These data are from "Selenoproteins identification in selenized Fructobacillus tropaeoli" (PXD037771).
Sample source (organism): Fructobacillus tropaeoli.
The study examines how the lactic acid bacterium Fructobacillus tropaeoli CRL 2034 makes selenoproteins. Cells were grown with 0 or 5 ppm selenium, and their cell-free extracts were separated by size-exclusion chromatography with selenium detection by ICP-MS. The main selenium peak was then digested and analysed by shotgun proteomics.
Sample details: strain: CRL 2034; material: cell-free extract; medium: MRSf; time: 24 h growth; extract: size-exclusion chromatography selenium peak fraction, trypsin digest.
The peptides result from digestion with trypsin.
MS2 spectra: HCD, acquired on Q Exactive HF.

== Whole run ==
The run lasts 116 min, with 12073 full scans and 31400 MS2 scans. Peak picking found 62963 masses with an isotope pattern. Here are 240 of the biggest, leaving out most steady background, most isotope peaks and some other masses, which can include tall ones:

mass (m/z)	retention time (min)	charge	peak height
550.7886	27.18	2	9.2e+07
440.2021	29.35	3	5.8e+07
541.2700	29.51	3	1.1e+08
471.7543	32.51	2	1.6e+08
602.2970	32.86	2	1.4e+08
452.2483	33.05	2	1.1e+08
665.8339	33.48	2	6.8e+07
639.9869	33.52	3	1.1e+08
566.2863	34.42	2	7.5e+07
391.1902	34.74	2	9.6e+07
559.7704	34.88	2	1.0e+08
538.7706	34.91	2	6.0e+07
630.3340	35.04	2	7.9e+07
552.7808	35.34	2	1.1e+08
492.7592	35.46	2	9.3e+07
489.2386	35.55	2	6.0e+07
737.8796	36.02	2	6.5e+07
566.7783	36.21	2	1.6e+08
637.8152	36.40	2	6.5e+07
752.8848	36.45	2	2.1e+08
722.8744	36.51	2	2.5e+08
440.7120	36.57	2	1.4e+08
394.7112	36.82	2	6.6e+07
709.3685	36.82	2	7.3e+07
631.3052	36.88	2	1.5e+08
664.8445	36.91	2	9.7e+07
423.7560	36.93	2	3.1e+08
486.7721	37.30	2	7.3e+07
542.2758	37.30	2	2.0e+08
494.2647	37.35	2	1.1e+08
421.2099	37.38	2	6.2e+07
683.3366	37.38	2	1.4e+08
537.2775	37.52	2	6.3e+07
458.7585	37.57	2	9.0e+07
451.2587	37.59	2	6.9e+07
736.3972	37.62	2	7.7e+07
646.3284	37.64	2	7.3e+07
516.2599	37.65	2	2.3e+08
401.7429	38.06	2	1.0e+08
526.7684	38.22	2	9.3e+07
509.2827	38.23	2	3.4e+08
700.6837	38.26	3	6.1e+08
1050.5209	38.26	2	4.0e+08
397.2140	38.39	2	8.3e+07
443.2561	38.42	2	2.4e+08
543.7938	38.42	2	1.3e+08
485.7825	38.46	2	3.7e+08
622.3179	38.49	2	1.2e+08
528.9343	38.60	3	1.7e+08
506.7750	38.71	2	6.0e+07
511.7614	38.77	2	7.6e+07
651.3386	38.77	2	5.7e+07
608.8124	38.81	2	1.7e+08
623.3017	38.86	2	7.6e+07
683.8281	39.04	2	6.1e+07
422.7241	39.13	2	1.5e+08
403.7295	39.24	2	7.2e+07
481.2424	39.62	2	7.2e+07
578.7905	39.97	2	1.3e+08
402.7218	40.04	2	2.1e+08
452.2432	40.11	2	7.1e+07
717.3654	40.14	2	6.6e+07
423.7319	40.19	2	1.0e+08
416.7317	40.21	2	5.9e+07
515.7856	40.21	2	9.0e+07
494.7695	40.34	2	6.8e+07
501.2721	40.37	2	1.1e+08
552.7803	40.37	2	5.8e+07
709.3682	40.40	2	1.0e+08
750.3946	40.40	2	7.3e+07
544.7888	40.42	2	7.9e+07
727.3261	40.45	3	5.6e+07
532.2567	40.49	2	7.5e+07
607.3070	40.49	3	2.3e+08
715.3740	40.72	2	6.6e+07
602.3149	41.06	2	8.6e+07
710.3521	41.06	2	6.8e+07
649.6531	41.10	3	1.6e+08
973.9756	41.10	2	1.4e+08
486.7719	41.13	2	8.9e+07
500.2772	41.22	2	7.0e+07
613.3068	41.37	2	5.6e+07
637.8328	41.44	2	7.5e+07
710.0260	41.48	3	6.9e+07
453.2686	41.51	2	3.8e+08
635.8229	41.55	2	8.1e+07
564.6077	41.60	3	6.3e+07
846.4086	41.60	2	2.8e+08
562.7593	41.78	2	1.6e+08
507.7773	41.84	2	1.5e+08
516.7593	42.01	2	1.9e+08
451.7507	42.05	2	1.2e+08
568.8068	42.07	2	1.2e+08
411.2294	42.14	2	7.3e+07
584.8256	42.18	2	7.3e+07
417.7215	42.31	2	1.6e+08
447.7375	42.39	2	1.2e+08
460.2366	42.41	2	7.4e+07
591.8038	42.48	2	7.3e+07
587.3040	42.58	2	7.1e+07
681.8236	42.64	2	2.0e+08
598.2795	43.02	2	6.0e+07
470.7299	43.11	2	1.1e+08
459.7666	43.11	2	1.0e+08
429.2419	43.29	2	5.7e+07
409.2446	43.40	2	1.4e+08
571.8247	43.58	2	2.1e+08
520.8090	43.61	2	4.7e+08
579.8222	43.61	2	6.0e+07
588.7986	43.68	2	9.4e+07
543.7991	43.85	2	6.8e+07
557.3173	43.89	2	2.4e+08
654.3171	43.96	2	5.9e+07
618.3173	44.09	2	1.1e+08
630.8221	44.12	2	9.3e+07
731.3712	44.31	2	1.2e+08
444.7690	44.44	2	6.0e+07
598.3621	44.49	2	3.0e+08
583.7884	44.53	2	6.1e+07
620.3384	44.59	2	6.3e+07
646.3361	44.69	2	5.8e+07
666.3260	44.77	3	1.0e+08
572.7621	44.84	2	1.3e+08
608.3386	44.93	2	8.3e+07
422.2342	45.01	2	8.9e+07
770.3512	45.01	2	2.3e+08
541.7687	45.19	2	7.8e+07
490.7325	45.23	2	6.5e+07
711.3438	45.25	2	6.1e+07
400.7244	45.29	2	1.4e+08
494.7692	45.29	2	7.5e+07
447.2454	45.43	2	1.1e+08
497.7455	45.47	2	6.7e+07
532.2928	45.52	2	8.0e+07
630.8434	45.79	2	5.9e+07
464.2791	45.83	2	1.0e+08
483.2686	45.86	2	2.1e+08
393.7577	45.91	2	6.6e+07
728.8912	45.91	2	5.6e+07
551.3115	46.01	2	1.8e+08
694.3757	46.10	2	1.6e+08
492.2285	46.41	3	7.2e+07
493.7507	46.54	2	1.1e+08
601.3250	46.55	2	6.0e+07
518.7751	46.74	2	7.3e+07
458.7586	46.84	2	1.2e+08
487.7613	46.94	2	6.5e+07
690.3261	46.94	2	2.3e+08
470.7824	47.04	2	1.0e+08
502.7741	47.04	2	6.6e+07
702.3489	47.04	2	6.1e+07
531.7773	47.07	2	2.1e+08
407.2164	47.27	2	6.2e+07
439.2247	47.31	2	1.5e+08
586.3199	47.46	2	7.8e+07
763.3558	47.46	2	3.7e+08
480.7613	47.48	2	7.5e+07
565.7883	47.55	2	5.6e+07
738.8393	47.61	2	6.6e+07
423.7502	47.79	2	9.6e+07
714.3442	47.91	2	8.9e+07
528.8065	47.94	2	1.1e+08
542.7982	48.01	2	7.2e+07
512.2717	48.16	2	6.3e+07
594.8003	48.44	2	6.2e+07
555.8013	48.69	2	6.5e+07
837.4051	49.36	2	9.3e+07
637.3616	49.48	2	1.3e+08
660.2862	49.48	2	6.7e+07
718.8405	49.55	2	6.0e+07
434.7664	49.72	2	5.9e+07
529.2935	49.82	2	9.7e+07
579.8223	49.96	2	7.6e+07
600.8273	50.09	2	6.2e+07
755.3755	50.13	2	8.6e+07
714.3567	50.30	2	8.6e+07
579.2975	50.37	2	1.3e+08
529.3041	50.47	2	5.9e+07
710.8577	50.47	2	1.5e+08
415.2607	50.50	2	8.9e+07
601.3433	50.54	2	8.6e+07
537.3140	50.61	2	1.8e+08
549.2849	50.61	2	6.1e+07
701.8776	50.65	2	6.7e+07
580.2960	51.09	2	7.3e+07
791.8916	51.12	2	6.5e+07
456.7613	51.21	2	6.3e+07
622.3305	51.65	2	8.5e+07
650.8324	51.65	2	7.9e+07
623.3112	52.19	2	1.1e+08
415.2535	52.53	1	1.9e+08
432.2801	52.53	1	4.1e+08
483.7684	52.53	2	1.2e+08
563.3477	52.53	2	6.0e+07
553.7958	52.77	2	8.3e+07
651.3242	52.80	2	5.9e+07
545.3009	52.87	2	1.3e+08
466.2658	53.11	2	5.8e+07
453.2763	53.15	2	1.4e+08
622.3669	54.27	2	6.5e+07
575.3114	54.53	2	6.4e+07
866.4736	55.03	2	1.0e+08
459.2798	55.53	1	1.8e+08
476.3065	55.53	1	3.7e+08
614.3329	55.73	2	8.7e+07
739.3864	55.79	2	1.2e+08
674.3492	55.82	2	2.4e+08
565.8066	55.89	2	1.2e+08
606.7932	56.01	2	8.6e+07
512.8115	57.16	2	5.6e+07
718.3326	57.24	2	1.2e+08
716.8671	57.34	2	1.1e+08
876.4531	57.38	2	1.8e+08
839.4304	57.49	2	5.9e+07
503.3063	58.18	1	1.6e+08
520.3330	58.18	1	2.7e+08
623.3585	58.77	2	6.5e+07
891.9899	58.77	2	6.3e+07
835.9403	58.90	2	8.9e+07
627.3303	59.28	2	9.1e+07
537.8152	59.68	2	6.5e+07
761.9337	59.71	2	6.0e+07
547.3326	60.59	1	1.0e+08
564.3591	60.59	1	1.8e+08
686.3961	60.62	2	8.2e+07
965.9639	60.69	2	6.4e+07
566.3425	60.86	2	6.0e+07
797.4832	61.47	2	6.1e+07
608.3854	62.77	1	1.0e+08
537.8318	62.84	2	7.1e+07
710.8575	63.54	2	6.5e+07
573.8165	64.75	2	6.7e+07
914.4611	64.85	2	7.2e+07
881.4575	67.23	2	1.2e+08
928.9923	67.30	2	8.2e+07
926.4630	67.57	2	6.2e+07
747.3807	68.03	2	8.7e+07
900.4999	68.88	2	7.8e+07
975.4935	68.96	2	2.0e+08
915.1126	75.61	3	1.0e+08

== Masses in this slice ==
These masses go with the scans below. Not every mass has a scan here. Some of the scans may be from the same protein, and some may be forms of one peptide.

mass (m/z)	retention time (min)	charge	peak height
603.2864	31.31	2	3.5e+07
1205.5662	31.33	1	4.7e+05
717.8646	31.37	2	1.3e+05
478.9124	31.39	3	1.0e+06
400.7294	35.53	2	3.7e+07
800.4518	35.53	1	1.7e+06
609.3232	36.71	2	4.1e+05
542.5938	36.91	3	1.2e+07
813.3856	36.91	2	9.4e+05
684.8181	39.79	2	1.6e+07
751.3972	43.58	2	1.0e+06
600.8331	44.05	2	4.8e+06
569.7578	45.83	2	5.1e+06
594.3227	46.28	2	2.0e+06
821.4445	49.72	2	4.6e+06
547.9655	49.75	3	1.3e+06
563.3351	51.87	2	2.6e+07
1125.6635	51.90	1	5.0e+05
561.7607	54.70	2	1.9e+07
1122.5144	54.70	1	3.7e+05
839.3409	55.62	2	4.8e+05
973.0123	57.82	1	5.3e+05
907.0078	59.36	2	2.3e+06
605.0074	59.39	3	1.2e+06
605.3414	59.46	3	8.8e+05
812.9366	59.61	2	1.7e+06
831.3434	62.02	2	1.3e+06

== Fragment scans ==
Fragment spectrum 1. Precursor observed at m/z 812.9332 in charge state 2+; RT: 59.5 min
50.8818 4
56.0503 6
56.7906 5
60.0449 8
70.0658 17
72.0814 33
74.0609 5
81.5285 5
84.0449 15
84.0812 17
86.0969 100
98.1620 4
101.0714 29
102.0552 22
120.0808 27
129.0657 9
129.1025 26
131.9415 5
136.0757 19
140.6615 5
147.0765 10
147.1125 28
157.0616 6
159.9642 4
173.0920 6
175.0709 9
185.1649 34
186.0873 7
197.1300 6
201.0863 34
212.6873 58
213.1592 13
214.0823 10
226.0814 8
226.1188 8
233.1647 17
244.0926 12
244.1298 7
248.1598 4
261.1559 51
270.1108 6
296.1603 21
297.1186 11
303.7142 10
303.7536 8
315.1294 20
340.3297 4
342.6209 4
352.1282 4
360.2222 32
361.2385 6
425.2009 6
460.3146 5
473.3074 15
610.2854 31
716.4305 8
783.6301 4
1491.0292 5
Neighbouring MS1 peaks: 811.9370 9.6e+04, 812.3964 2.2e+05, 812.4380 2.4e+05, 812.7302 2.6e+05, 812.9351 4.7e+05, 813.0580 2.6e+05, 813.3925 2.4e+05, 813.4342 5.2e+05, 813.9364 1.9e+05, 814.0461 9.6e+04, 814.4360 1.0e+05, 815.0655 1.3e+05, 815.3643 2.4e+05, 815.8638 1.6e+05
Annotated peaks: 147.1125: y1 | 261.1559: y2 | 360.2222: y3 | 473.3074: y4 | 716.4305: y7 | 296.1603: b3 | 425.2009: b4 | 610.2854: b6 | 129.1025: y1-H2O | 244.1298: y2-NH3 | 84.0449: a1 | 197.1300: a2 | 297.1186: internal AEN-H2O | 315.1294: internal AEN | 60.0449: imm. S | 72.0814: imm. V | 84.0812: imm. K-NH3 | 86.0969: imm. L/I | 101.0714: imm. Q | 102.0552: imm. E
Candidate sequences:
  [Gln->pyro-Glu]-QIAENAGLEGSVIVNK: 99%

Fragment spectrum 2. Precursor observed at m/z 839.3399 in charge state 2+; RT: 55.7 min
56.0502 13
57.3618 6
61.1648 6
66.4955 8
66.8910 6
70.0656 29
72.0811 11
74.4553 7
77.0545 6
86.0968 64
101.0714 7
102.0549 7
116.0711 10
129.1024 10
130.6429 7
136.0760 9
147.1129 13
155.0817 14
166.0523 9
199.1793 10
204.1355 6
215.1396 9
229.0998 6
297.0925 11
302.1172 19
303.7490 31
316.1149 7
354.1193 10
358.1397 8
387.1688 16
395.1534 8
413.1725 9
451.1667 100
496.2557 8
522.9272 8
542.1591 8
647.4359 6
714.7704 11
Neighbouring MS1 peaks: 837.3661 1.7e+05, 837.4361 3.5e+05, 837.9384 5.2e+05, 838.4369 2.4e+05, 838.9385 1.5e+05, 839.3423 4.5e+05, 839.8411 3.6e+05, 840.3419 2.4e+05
Annotated peaks: 166.0523: y1 | 297.0925: y2 | 354.1193: y3 | 451.1667: y4 | 316.1149: b3 | 413.1725: b4 | 387.1688: y4-CH4SO | 395.1534: b4-H2O | 102.0549: a1 | 70.0656: imm. P | 101.0714: imm. Q
Candidate sequences:
  EDAPMPAAGAQGMPGMM[Oxidation]: 70%
  EDAPMPAAGAQGMPGM[Oxidation]M: 20%
Localization is not certain.

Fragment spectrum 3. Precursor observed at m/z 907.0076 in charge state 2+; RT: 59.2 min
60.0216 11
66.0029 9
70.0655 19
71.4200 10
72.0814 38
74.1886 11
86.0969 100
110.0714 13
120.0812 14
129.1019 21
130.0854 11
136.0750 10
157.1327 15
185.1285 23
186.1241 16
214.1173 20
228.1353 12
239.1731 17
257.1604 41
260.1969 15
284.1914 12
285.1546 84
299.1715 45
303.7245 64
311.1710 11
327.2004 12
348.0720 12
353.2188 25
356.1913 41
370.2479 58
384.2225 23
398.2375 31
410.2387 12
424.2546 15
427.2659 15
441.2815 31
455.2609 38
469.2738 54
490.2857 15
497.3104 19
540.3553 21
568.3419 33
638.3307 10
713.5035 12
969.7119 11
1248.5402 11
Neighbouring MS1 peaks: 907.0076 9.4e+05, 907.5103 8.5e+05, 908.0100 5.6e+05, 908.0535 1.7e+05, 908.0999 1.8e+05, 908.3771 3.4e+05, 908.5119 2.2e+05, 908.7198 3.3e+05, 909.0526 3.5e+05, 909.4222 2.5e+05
Annotated peaks: 260.1969: y2 | 490.2857: y4 | 185.1285: b2 | 299.1715: b4 | 398.2375: b5 | 469.2738: b6 | 568.3419: b7 | 129.1019: y1-H2O | 130.0854: y1-NH3 | 157.1327: a2 | 441.2815: a6 | 214.1173: internal GGV | 228.1353: internal GVA | 285.1546: internal AGGV | 327.2004: internal VIN | 384.2225: internal INVG | 72.0814: imm. V | 86.0969: imm. L/I
Candidate sequences:
  LAGGVAVINVGAATETELK: 90%

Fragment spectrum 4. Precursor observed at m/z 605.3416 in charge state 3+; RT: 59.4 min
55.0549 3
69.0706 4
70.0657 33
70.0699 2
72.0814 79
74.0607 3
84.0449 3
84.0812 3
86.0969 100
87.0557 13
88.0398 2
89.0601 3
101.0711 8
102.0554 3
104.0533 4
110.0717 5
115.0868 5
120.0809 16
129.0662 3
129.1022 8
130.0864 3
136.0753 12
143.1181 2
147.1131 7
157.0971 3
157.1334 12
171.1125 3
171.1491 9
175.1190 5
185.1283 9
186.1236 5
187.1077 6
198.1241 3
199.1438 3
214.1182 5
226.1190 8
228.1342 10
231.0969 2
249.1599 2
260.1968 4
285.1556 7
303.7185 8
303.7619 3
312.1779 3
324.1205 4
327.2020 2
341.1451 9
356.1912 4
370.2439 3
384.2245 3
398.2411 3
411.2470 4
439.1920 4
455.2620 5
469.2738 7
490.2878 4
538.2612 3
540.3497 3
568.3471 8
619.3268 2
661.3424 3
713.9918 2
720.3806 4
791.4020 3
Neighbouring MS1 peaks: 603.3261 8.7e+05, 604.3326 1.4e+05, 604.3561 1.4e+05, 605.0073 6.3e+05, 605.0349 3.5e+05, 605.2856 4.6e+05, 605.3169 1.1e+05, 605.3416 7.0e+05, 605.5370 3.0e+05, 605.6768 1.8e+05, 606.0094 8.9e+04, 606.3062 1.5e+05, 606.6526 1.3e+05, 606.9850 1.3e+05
Annotated peaks: 147.1131: y1 | 74.0607: y1++ | 260.1968: y2 | 490.2878: y4 | 619.3268: y5 | 720.3806: y6 | 185.1283: b2 | 398.2411: b5 | 469.2738: b6 | 568.3471: b7 | 129.1022: y1-H2O | 130.0864: y1-NH3 | 157.1334: a2 | 370.2439: a5 | 540.3497: a7 | 101.0711: internal AG-CO | 129.0662: internal AG | 143.1181: internal VA-CO | 157.0971: internal GV | 171.1125: internal VA | 186.1236: internal NV-CO | 214.1182: internal NV | 228.1342: internal IN | 231.0969: internal TE | 285.1556: internal AGGV | 327.2020: internal VIN | 384.2245: internal INVG | 72.0814: imm. V | 84.0449: imm. E-H2O | 84.0812: imm. K-NH3 | 86.0969: imm. L/I | 87.0557: imm. N | 102.0554: imm. E
Candidate sequences:
  LAGGVAVINVGAATETELK at M+1: 95%

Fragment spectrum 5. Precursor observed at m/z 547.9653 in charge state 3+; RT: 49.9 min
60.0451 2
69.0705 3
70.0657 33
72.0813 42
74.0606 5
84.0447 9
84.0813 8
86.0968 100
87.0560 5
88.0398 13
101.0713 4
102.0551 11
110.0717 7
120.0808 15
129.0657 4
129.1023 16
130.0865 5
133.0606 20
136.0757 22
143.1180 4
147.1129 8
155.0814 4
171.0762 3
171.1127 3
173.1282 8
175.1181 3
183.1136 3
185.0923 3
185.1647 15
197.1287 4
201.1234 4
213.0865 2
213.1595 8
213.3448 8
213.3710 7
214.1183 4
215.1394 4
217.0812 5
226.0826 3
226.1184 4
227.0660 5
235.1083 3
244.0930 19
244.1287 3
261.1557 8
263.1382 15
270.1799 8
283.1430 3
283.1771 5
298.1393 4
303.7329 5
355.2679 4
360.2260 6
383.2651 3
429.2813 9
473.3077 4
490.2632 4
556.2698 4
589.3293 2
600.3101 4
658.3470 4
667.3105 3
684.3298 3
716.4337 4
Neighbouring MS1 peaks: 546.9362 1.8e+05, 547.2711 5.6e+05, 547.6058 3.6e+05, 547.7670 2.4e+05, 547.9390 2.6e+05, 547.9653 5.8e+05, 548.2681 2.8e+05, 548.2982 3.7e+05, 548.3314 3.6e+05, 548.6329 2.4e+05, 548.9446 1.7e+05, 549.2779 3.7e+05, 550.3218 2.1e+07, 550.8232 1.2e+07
Against scan 1, this peptide measures about 17.02 Da heavier. Shared peaks include scan 1's y1, y2, y3, y4 and y7.
Annotated peaks: 147.1129: y1 | 74.0606: y1++ | 261.1557: y2 | 360.2260: y3 | 473.3077: y4 | 716.4337: y7 | 556.2698: b5 | 684.3298: b7 | 129.1023: y1-H2O | 130.0865: y1-NH3 | 244.1287: y2-NH3 | 667.3105: b7-NH3 | 101.0713: a1 | 60.0451: imm. S | 72.0813: imm. V | 84.0447: imm. E-H2O | 84.0813: imm. K-NH3 | 86.0968: imm. L/I | 87.0560: imm. N | 102.0551: imm. E
Candidate sequences:
  QIAENAGLEGSVIVNK: 90%

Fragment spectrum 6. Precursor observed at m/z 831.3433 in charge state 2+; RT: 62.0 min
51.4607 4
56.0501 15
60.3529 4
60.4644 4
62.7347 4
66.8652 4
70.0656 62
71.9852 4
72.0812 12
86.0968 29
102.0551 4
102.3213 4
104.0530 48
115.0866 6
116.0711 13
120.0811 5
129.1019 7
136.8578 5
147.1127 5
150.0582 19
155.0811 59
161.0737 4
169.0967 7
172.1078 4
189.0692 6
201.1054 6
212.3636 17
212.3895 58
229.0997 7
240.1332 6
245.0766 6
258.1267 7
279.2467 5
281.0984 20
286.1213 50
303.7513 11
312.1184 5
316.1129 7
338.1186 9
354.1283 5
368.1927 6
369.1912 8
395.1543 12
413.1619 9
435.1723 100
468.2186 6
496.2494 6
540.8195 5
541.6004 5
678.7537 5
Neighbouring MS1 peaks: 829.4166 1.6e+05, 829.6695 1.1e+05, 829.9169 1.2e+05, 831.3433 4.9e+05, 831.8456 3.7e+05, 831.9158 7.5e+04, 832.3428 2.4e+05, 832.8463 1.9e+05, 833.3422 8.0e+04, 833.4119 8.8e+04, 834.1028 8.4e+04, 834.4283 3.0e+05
Annotated peaks: 150.0582: y1 | 281.0984: y2 | 338.1186: y3 | 435.1723: y4 | 245.0766: b2 | 316.1129: b3 | 413.1619: b4 | 395.1543: b4-H2O | 102.0551: a1 | 155.0811: internal PG | 161.0737: internal GM-CO | 169.0967: internal AP | 189.0692: internal GM | 201.1054: internal PM-CO | 229.0997: internal PM | 240.1332: internal PAA | 286.1213: internal GMP | 368.1927: internal PAAGA | 496.2494: internal PAAGAQ | 70.0656: imm. P | 104.0530: imm. M
Candidate sequences:
  EDAPMPAAGAQGMPGMM: 90%

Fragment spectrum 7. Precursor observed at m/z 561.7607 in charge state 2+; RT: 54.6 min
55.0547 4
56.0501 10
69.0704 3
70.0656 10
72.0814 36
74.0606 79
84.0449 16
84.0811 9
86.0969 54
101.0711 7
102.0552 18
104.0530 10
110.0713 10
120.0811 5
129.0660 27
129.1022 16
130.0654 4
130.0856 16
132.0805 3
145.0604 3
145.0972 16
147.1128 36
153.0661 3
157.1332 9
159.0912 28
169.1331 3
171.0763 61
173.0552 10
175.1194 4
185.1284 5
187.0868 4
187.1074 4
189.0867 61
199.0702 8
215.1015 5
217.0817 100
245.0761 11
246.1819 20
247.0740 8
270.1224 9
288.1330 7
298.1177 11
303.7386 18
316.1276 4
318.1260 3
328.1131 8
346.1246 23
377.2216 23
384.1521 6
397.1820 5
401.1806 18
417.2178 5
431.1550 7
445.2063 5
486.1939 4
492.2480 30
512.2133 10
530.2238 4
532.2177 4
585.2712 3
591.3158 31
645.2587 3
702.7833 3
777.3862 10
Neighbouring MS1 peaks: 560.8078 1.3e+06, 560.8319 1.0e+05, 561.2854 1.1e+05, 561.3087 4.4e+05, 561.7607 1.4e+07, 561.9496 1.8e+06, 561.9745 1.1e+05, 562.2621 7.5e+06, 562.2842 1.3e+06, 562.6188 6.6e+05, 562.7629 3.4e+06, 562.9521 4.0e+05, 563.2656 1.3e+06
Annotated peaks: 147.1128: y1 | 246.1819: y2 | 377.2216: y3 | 492.2480: y4 | 591.3158: y5 | 217.0817: b2 | 346.1246: b3 | 129.1022: y1-H2O | 130.0856: y1-NH3 | 445.2063: y7-NH3++ | 199.0702: b2-H2O | 328.1131: b3-H2O | 74.0606: a1 | 189.0867: a2 | 318.1260: a3 | 187.1074: internal VD-CO | 215.1015: internal VD | 245.0761: internal DE | 247.0740: internal DM | 288.1330: internal EW-CO | 298.1177: internal EW-H2O | 316.1276: internal EW | 401.1806: internal WVD | 431.1550: internal DEW | 530.2238: internal DEWV | 72.0814: imm. V | 84.0449: imm. E-H2O | 84.0811: imm. K-NH3 | 102.0552: imm. E | 104.0530: imm. M | 159.0912: imm. W
Candidate sequences:
  TDEWVDMVK: 99%

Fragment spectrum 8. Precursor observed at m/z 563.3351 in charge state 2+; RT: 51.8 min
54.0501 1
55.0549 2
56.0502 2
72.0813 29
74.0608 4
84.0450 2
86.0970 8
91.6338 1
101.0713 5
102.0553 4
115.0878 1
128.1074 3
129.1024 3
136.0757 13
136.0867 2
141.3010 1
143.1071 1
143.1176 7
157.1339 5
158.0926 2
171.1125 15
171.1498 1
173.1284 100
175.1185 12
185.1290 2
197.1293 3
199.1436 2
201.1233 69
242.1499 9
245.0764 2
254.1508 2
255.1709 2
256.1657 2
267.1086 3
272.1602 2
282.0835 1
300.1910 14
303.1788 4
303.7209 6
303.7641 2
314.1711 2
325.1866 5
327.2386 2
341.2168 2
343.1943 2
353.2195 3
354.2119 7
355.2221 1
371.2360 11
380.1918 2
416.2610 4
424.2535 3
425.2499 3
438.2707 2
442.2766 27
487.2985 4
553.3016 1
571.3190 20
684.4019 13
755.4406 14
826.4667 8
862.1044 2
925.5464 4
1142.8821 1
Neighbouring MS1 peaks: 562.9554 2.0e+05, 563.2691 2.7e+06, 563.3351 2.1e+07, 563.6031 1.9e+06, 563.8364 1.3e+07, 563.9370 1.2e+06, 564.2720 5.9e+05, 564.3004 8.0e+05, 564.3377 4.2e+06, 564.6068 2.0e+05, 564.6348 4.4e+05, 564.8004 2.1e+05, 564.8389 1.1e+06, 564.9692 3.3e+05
Annotated peaks: 175.1185: y1 | 442.2766: y4 | 571.3190: y5 | 925.5464: y9 | 201.1233: b2 | 300.1910: b3 | 158.0926: y1-NH3 | 354.2119: y3-NH3 | 425.2499: y4-NH3 | 353.2195: b4-H2O | 424.2535: b5-H2O | 74.0608: a1 | 173.1284: a2 | 143.1176: internal VA-CO | 157.1339: internal AL-CO | 171.1125: internal VA | 171.1498: internal VV-CO | 185.1290: internal AL | 197.1293: internal PV | 199.1436: internal VV | 242.1499: internal VAA | 256.1657: internal AAL | 314.1711: internal ALE | 341.2168: internal VVAA | 72.0813: imm. V | 84.0450: imm. E-H2O | 86.0970: imm. L/I | 102.0553: imm. E
Candidate sequences:
  TVVAALEAPVR: 99%

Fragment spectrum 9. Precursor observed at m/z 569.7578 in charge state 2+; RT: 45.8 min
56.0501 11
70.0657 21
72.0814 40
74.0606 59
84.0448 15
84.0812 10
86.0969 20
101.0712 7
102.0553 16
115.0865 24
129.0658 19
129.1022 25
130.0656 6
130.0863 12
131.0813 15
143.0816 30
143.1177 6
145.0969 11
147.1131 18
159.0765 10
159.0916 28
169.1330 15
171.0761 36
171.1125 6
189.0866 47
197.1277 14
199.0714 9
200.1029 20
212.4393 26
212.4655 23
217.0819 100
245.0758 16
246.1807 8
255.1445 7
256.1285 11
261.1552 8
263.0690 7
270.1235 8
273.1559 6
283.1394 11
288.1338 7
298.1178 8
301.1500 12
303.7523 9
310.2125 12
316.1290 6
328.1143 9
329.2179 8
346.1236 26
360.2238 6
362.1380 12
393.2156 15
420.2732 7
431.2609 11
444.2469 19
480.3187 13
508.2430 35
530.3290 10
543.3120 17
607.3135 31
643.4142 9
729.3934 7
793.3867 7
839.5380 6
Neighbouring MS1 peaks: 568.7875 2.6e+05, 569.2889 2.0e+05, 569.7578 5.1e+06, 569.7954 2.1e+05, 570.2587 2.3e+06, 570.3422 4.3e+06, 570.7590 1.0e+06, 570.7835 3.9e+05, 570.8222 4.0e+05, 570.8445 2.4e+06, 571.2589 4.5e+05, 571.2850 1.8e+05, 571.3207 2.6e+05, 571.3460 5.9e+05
Compared with scan 7, the neutral mass is about 15.99 Da heavier. Shared peaks include that scan's b2, b3, y1 and y2. Moved by the same mass: that scan's y3 to 393.2156, y4 to 508.2430, y5 to 607.3135.
Annotated peaks: 147.1131: y1 | 246.1807: y2 | 393.2156: y3 | 508.2430: y4 | 607.3135: y5 | 793.3867: y6 | 217.0819: b2 | 346.1236: b3 | 129.1022: y1-H2O | 130.0863: y1-NH3 | 329.2179: y3-CH4SO | 444.2469: y4-CH4SO | 543.3120: y5-CH4SO | 729.3934: y6-CH4SO | 199.0714: b2-H2O | 328.1143: b3-H2O | 74.0606: a1 | 189.0866: a2 | 245.0758: internal DE | 263.0690: internal DM[Oxidation] | 288.1338: internal EW-CO | 298.1178: internal EW-H2O | 316.1290: internal EW | 362.1380: internal VDM[Oxidation] | 72.0814: imm. V | 84.0448: imm. E-H2O | 84.0812: imm. K-NH3 | 102.0553: imm. E | 159.0916: imm. W
Candidate sequences:
  TDEWVDM[Oxidation]VK: 99%
Another precursor seems to contribute: AAGTPVIVAVNK, 2+, precursor 570.34. Ions: 143.0816: b2 | 200.1029: b3 | 261.1552: y2 | 301.1500: b4 | 360.2238: y3 | 431.2609: y4 | 530.3290: y5 | 643.4142: y6 | 839.5380: y8

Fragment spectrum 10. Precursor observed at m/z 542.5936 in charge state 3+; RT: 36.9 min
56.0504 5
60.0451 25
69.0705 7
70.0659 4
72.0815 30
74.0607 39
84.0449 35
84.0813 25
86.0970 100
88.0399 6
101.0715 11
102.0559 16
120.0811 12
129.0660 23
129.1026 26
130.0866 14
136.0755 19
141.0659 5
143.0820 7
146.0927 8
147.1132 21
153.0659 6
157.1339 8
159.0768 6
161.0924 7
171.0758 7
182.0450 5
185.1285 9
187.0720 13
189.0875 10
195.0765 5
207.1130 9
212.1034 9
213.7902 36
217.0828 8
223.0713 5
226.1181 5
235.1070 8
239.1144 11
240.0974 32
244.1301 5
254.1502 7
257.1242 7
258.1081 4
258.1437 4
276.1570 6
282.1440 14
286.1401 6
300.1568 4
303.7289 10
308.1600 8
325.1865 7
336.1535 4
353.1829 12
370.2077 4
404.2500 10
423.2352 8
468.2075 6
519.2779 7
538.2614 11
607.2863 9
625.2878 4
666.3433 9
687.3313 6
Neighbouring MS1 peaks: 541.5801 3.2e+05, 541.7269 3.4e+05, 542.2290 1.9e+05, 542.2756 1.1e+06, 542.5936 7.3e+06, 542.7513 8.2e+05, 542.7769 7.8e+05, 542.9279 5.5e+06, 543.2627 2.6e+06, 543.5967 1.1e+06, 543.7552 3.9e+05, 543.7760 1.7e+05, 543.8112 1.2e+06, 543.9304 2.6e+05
Annotated peaks: 147.1132: y1 | 74.0607: y1++ | 276.1570: y2 | 404.2500: y3 | 519.2779: y4 | 666.3433: y5 | 257.1242: b2 | 370.2077: b3 | 129.1026: y1-H2O | 130.0866: y1-NH3 | 258.1437: y2-H2O | 239.1144: b2-H2O | 240.0974: b2-NH3 | 353.1829: b3-NH3 | 423.2352: b4-H2O | 538.2614: b5-H2O | 625.2878: b6-H2O | 101.0715: a1 | 300.1568: internal IAD | 60.0451: imm. S | 84.0449: imm. E-H2O | 84.0813: imm. K-NH3 | 86.0970: imm. L/I | 88.0399: imm. D | 102.0559: imm. E | 120.0811: imm. F
Candidate sequences:
  QQIADSTSEFDKEK: 99%

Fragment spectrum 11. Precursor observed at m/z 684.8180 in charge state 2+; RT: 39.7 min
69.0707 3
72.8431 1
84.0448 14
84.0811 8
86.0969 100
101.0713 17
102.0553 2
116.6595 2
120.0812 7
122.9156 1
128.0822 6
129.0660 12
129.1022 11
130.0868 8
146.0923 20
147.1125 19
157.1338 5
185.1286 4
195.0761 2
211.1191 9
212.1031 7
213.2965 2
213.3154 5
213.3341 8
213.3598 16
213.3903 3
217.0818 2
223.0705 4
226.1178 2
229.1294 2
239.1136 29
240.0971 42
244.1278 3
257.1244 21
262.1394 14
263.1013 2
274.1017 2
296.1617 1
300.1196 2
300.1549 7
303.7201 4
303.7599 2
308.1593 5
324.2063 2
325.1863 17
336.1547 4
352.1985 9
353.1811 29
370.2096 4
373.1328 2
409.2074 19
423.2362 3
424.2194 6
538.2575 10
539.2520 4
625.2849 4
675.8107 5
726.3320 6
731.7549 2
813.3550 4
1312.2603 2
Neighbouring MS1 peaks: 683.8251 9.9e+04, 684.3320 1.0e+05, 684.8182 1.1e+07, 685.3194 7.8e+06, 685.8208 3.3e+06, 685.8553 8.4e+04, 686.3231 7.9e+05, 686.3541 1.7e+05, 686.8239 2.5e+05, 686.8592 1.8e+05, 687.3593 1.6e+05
Against scan 10, the neutral mass is about 257.14 Da lighter. The peaks in common include that scan's b2, b3 and y1. Moved by the same mass: that scan's y4 to 262.1394 (y2 here), y5 to 409.2074 (y3 here).
Annotated peaks: 147.1125: y1 | 262.1394: y2 | 409.2074: y3 | 538.2575: y4 | 625.2849: y5 | 726.3320: y6 | 813.3550: y7 | 257.1244: b2 | 370.2096: b3 | 129.1022: y1-H2O | 130.0868: y1-NH3 | 244.1278: y2-H2O | 239.1136: b2-H2O | 240.0971: b2-NH3 | 352.1985: b3-H2O | 353.1811: b3-NH3 | 423.2362: b4-H2O | 424.2194: b4-NH3 | 539.2520: b5-NH3 | 101.0713: a1 | 229.1294: a2 | 675.8107: precursor-H2O++ | 157.1338: internal IA-CO | 185.1286: internal IA | 217.0818: internal SE | 263.1013: internal FD | 274.1017: internal ADS | 300.1549: internal IAD | 84.0448: imm. E-H2O | 84.0811: imm. K-NH3 | 86.0969: imm. L/I | 102.0553: imm. E | 120.0812: imm. F
Candidate sequences:
  QQIADSTSEFDK: 99%

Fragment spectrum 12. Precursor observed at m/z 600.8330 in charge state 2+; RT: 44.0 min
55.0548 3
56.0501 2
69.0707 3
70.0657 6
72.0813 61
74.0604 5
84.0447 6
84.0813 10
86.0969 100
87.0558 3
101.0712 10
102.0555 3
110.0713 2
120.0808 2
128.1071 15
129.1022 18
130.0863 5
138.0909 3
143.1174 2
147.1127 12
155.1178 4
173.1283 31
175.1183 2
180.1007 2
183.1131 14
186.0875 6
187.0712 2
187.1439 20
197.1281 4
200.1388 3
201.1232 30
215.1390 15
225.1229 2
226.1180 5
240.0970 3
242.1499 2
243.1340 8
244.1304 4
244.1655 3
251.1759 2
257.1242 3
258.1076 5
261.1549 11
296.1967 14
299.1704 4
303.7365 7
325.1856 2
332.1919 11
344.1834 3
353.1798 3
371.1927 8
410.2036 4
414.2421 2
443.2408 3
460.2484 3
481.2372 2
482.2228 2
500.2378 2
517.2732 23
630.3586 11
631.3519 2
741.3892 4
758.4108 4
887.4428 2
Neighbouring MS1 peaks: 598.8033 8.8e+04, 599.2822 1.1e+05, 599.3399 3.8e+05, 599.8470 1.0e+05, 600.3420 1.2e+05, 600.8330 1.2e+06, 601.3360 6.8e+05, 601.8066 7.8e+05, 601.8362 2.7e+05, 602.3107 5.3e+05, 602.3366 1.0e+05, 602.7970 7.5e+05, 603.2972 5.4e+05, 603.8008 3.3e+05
Annotated peaks: 147.1127: y1 | 261.1549: y2 | 332.1919: y3 | 460.2484: y4 | 517.2732: y5 | 630.3586: y6 | 758.4108: y7 | 887.4428: y8 | 201.1232: b2 | 129.1022: y1-H2O | 130.0863: y1-NH3 | 244.1304: y2-NH3 | 500.2378: y5-NH3 | 741.3892: y7-NH3 | 371.1927: y7-NH3++ | 183.1131: b2-H2O | 296.1967: b3-H2O | 173.1283: a2 | 186.0875: internal GQ | 187.1439: internal TI-CO | 197.1281: internal TI-H2O | 215.1390: internal TI | 225.1229: internal IE-H2O | 240.0970: internal EQ-H2O | 242.1499: internal QL | 243.1340: internal IE | 257.1242: internal GQA | 258.1076: internal EQ | 299.1704: internal QLG | 344.1834: internal TIE | 72.0813: imm. V | 74.0604: imm. T | 84.0447: imm. E-H2O | 84.0813: imm. K-NH3 | 86.0969: imm. L/I | 87.0558: imm. N | 101.0712: imm. Q | 102.0555: imm. E
Candidate sequences:
  VTIEQLGQANK: 99%

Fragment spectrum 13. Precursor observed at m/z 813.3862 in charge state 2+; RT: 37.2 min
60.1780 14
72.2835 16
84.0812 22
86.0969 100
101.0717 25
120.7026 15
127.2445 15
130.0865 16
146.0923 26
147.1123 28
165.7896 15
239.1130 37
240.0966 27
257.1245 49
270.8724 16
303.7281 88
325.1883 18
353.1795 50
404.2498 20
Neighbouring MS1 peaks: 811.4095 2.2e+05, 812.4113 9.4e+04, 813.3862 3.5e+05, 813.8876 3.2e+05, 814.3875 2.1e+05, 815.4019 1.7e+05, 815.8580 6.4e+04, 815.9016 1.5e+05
Same neutral mass as scan 10, in a different charge state and at about the same time. Shared peaks include that scan's b2, y1 and y3.
Annotated peaks: 147.1123: y1 | 404.2498: y3 | 257.1245: b2 | 130.0865: y1-NH3 | 239.1130: b2-H2O | 240.0966: b2-NH3 | 353.1795: b3-NH3 | 101.0717: a1 | 84.0812: imm. K-NH3 | 86.0969: imm. L/I
Candidate sequences:
  QQIADSTSEFDKEK: 60%

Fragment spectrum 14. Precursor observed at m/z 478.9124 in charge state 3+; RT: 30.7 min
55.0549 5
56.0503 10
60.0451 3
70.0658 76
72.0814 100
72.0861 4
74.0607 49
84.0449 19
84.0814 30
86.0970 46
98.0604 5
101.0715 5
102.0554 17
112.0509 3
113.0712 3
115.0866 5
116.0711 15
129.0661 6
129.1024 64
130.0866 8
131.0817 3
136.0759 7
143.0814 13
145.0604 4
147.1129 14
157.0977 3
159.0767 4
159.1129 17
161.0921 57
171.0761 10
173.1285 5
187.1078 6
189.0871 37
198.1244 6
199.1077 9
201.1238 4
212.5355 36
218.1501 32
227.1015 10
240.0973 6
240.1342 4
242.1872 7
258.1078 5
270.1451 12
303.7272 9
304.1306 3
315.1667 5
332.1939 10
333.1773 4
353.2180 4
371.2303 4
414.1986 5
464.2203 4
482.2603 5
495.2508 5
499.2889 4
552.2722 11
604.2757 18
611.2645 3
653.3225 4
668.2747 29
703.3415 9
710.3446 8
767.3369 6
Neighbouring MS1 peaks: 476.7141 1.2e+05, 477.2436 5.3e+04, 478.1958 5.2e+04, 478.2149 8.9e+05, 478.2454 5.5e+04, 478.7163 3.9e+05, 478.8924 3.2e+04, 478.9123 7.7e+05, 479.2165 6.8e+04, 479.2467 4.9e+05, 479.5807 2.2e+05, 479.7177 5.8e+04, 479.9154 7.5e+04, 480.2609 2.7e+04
Annotated peaks: 147.1129: y1 | 74.0607: y1++ | 218.1501: y2 | 332.1939: y3 | 495.2508: y4 | 552.2722: y5 | 653.3225: y6 | 710.3446: y7 | 242.1872: b2 | 371.2303: b3 | 499.2889: b4 | 129.1024: y1-H2O | 130.0866: y1-NH3 | 201.1238: y2-NH3 | 315.1667: y3-NH3 | 353.2180: b3-H2O | 482.2603: b4-NH3 | 70.0658: imm. P | 84.0449: imm. E-H2O | 84.0814: imm. K-NH3 | 86.0970: imm. L/I | 101.0715: imm. Q | 102.0554: imm. E | 136.0759: imm. Y
Candidate sequences:
  LKEQPEGTGYNAK: 99%

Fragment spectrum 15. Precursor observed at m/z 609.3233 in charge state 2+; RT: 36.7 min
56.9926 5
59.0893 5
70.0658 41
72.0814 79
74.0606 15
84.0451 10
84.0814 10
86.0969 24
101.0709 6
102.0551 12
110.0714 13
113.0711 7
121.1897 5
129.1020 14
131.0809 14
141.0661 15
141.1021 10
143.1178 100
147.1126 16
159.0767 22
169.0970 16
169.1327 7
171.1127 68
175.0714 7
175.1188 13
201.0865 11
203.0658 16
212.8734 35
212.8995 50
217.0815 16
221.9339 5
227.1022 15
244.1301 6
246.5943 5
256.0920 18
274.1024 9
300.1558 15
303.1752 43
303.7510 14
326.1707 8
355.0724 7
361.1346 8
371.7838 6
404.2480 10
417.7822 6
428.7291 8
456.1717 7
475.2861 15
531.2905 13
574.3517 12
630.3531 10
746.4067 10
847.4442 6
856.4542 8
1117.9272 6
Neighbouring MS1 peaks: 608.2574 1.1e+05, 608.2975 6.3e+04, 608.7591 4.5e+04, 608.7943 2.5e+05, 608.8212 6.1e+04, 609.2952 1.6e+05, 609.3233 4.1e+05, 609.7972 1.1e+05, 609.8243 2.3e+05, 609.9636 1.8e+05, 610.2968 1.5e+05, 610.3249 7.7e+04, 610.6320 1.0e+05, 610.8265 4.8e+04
Annotated peaks: 147.1126: y1 | 404.2480: y4 | 475.2861: y5 | 574.3517: y6 | 746.4067: y8 | 847.4442: y9 | 171.1127: b2 | 300.1558: b3 | 129.1020: y1-H2O | 143.1178: a2 | 256.0920: internal TGD-H2O | 274.1024: internal TGD | 72.0814: imm. V | 74.0606: imm. T | 84.0451: imm. E-H2O | 84.0814: imm. K-NH3 | 102.0551: imm. E
Candidate sequences:
  AVEATGDVATGVK: 99%

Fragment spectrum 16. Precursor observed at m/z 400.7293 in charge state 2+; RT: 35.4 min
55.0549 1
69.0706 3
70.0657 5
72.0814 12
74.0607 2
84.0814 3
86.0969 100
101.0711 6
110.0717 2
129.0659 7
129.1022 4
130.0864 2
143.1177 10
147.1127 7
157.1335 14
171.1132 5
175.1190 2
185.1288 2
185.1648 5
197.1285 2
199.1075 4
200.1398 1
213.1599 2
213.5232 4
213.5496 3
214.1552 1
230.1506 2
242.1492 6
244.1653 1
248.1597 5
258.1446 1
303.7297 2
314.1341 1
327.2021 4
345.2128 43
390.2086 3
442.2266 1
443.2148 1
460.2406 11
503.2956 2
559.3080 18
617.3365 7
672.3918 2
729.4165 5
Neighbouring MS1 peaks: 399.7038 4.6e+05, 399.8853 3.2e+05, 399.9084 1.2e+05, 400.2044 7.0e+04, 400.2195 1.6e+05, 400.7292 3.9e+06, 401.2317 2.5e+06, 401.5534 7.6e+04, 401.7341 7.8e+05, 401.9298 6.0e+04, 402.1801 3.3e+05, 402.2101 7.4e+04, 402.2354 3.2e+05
Annotated peaks: 147.1127: y1 | 248.1597: y2 | 345.2128: y3 | 460.2406: y4 | 559.3080: y5 | 672.3918: y6 | 729.4165: y7 | 129.0659: b2 | 242.1492: b3 | 129.1022: y1-H2O | 130.0864: y1-NH3 | 230.1506: y2-H2O | 327.2021: y3-H2O | 442.2266: y4-H2O | 443.2148: y4-NH3 | 101.0711: a2 | 214.1552: a3 | 143.1177: internal GI-CO | 171.1132: internal GI | 185.1648: internal IV-CO | 199.1075: internal PT | 213.1599: internal IV | 314.1341: internal DPT | 70.0657: imm. P | 72.0814: imm. V | 74.0607: imm. T | 84.0814: imm. K-NH3 | 86.0969: imm. L/I
Candidate sequences:
  AGIVDPTK: 99%

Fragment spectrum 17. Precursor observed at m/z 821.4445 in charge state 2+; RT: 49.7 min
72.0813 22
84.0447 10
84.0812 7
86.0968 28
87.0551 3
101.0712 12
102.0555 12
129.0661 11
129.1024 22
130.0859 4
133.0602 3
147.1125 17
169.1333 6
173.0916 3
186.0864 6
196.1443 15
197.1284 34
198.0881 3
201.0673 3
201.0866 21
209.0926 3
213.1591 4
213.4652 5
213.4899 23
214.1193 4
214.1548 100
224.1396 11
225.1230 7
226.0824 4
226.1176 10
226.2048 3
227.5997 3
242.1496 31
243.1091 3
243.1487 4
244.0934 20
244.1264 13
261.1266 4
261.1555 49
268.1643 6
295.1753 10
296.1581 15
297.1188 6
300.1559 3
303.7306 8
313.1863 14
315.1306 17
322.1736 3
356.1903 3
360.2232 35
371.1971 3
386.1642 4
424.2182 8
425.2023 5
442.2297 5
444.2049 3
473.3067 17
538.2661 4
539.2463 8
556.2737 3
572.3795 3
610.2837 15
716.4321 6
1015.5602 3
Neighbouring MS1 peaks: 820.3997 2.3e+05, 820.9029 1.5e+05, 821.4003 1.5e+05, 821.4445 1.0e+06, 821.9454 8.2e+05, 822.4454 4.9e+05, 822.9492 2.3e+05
The same neutral mass as scan 5, in a different charge state and at about the same time. Recurring here: scan 5's b5, y1, y2, y3, y4 and y7.
Annotated peaks: 147.1125: y1 | 261.1555: y2 | 360.2232: y3 | 473.3067: y4 | 572.3795: y5 | 716.4321: y7 | 242.1496: b2 | 313.1863: b3 | 442.2297: b4 | 556.2737: b5 | 129.1024: y1-H2O | 130.0859: y1-NH3 | 244.1264: y2-NH3 | 224.1396: b2-H2O | 225.1230: b2-NH3 | 295.1753: b3-H2O | 296.1581: b3-NH3 | 424.2182: b4-H2O | 425.2023: b4-NH3 | 538.2661: b5-H2O | 539.2463: b5-NH3 | 610.2837: b6-NH3 | 101.0712: a1 | 214.1548: a2 | 129.0661: internal AG | 173.0916: internal AE-CO | 186.0864: internal NA | 201.0866: internal AE | 213.1591: internal VI | 214.1193: internal VN | 226.0824: internal EN-H2O | 243.1091: internal NAG | 244.0934: internal EN | 297.1188: internal AEN-H2O | 300.1559: internal GLE | 315.1306: internal AEN | 356.1903: internal NAGL | 386.1642: internal AENA | 72.0813: imm. V | 84.0447: imm. E-H2O | 84.0812: imm. K-NH3 | 86.0968: imm. L/I | 87.0551: imm. N | 102.0555: imm. E
Candidate sequences:
  QIAENAGLEGSVIVNK: 99%

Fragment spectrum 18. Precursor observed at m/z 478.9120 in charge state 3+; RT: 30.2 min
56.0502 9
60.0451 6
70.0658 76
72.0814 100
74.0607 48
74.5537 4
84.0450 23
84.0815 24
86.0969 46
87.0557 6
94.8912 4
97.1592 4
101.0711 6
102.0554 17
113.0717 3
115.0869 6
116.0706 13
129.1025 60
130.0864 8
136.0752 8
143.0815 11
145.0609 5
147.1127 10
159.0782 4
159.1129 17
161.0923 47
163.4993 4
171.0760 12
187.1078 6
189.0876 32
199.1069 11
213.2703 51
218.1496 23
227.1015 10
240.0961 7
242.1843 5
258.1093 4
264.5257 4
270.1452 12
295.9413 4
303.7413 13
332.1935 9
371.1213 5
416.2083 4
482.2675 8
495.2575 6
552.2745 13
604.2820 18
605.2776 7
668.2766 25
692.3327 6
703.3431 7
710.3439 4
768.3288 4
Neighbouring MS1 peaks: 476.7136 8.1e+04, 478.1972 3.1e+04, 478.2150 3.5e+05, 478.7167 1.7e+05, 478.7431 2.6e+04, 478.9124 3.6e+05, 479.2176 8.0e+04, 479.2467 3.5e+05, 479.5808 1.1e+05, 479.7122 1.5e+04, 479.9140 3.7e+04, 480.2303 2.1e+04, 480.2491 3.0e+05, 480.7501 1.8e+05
The same precursor as scan 14. Shared peaks include scan 14's b2, y1, y1++, y2, y3, y4, y5 and y7.
Annotated peaks: 147.1127: y1 | 74.0607: y1++ | 218.1496: y2 | 332.1935: y3 | 495.2575: y4 | 552.2745: y5 | 710.3439: y7 | 242.1843: b2 | 129.1025: y1-H2O | 130.0864: y1-NH3 | 692.3327: y7-H2O | 482.2675: b4-NH3 | 70.0658: imm. P | 84.0450: imm. E-H2O | 84.0815: imm. K-NH3 | 86.0969: imm. L/I | 87.0557: imm. N | 101.0711: imm. Q | 102.0554: imm. E | 136.0752: imm. Y
Candidate sequences:
  LKEQPEGTGYNAK: 99%

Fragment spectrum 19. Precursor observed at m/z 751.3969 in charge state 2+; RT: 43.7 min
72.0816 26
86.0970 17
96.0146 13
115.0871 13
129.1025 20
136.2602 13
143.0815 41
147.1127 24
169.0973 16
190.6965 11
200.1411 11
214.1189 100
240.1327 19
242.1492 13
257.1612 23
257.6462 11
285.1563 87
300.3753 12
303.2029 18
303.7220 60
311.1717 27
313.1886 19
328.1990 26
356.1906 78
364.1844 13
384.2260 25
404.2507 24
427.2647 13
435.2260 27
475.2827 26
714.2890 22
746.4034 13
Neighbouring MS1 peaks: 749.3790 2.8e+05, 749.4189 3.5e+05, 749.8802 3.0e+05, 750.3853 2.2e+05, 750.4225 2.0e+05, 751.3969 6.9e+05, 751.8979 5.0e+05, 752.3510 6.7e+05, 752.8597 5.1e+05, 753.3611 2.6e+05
Relative to scan 15, the neutral mass is about 284.15 Da heavier. Recurring here: that scan's y1, y4, y5 and y8.
Annotated peaks: 147.1127: y1 | 303.2029: y3 | 404.2507: y4 | 475.2827: y5 | 746.4034: y8 | 143.0815: b2 | 214.1189: b3 | 285.1563: b4 | 356.1906: b5 | 129.1025: y1-H2O | 115.0871: a2 | 257.1612: a4 | 328.1990: a5 | 242.1492: internal AAV | 313.1886: internal AAAV | 72.0816: imm. V
Candidate sequences:
  AAAAAVEATGDVATGVK: 99%

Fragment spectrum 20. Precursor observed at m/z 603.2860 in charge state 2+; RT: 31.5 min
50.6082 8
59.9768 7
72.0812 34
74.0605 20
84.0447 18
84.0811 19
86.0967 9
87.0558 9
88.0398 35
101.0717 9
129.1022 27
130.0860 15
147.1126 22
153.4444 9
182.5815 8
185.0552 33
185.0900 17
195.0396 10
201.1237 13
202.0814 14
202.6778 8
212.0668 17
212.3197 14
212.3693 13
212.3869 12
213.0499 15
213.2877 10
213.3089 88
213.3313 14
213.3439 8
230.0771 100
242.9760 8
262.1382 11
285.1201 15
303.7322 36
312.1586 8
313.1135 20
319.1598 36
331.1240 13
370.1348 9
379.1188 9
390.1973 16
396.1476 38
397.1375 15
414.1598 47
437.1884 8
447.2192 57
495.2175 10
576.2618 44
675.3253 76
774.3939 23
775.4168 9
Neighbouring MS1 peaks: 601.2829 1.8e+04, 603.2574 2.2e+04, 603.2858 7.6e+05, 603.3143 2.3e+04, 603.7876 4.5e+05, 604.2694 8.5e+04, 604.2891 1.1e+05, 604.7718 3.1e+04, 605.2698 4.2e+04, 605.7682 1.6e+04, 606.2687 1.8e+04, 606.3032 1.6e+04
Annotated peaks: 147.1126: y1 | 262.1382: y2 | 319.1598: y3 | 390.1973: y4 | 447.2192: y5 | 576.2618: y6 | 675.3253: y7 | 774.3939: y8 | 230.0771: b2 | 331.1240: b3 | 129.1022: y1-H2O | 130.0860: y1-NH3 | 212.0668: b2-H2O | 213.0499: b2-NH3 | 313.1135: b3-H2O | 414.1598: b4-H2O | 88.0398: a1 | 202.0814: a2 | 201.1237: internal TV | 72.0812: imm. V | 74.0605: imm. T | 84.0447: imm. E-H2O | 84.0811: imm. K-NH3 | 87.0558: imm. N
Candidate sequences:
  DNTTVVEGAGDK: 99%

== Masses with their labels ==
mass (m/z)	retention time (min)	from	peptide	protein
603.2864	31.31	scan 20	DNTTVVEGAGDK	groEL
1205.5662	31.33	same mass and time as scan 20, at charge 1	DNTTVVEGAGDK	groEL
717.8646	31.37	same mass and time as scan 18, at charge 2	LKEQPEGTGYNAK	groEL
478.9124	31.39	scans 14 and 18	LKEQPEGTGYNAK	groEL
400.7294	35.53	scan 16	AGIVDPTK	groEL
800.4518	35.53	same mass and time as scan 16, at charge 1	AGIVDPTK	groEL
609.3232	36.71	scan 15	AVEATGDVATGVK	groEL
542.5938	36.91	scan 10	QQIADSTSEFDKEK	groEL
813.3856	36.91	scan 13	QQIADSTSEFDKEK (uncertain)	groEL, if the peptide is right
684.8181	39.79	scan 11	QQIADSTSEFDK	groEL
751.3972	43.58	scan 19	AAAAAVEATGDVATGVK	groEL
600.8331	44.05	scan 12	VTIEQLGQANK	groEL
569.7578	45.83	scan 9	TDEWVDM[Oxidation]VK	groEL
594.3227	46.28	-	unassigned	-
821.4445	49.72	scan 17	QIAENAGLEGSVIVNK	groEL
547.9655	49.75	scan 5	QIAENAGLEGSVIVNK	groEL
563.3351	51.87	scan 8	TVVAALEAPVR	groEL
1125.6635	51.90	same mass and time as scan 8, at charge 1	TVVAALEAPVR	groEL
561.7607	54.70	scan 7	TDEWVDMVK	groEL
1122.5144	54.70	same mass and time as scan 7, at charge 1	TDEWVDMVK	groEL
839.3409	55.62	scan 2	EDAPMPAAGAQGMPGMM[Oxidation] (site uncertain)	groEL
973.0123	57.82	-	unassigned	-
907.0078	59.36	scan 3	LAGGVAVINVGAATETELK	groEL
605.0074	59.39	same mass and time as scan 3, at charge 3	LAGGVAVINVGAATETELK	groEL
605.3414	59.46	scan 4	LAGGVAVINVGAATETELK at M+1	groEL
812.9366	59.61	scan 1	[Gln->pyro-Glu]-QIAENAGLEGSVIVNK	groEL
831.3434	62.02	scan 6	EDAPMPAAGAQGMPGMM	groEL

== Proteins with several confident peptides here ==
- Scans 1, 2, 3, 4, 5, 6, 7, 8, 9, 10, 11, 12, 14, 15, 16, 17, 18, 19 and 20: 13 peptides of Chaperonin GroEL (groEL, A0A3F3GZF0). These scans cover residues 310-320, 326-337, 349-362, 370-388, 422-495 and 524-540 of its 540 residues. Scan 13 may belong here too.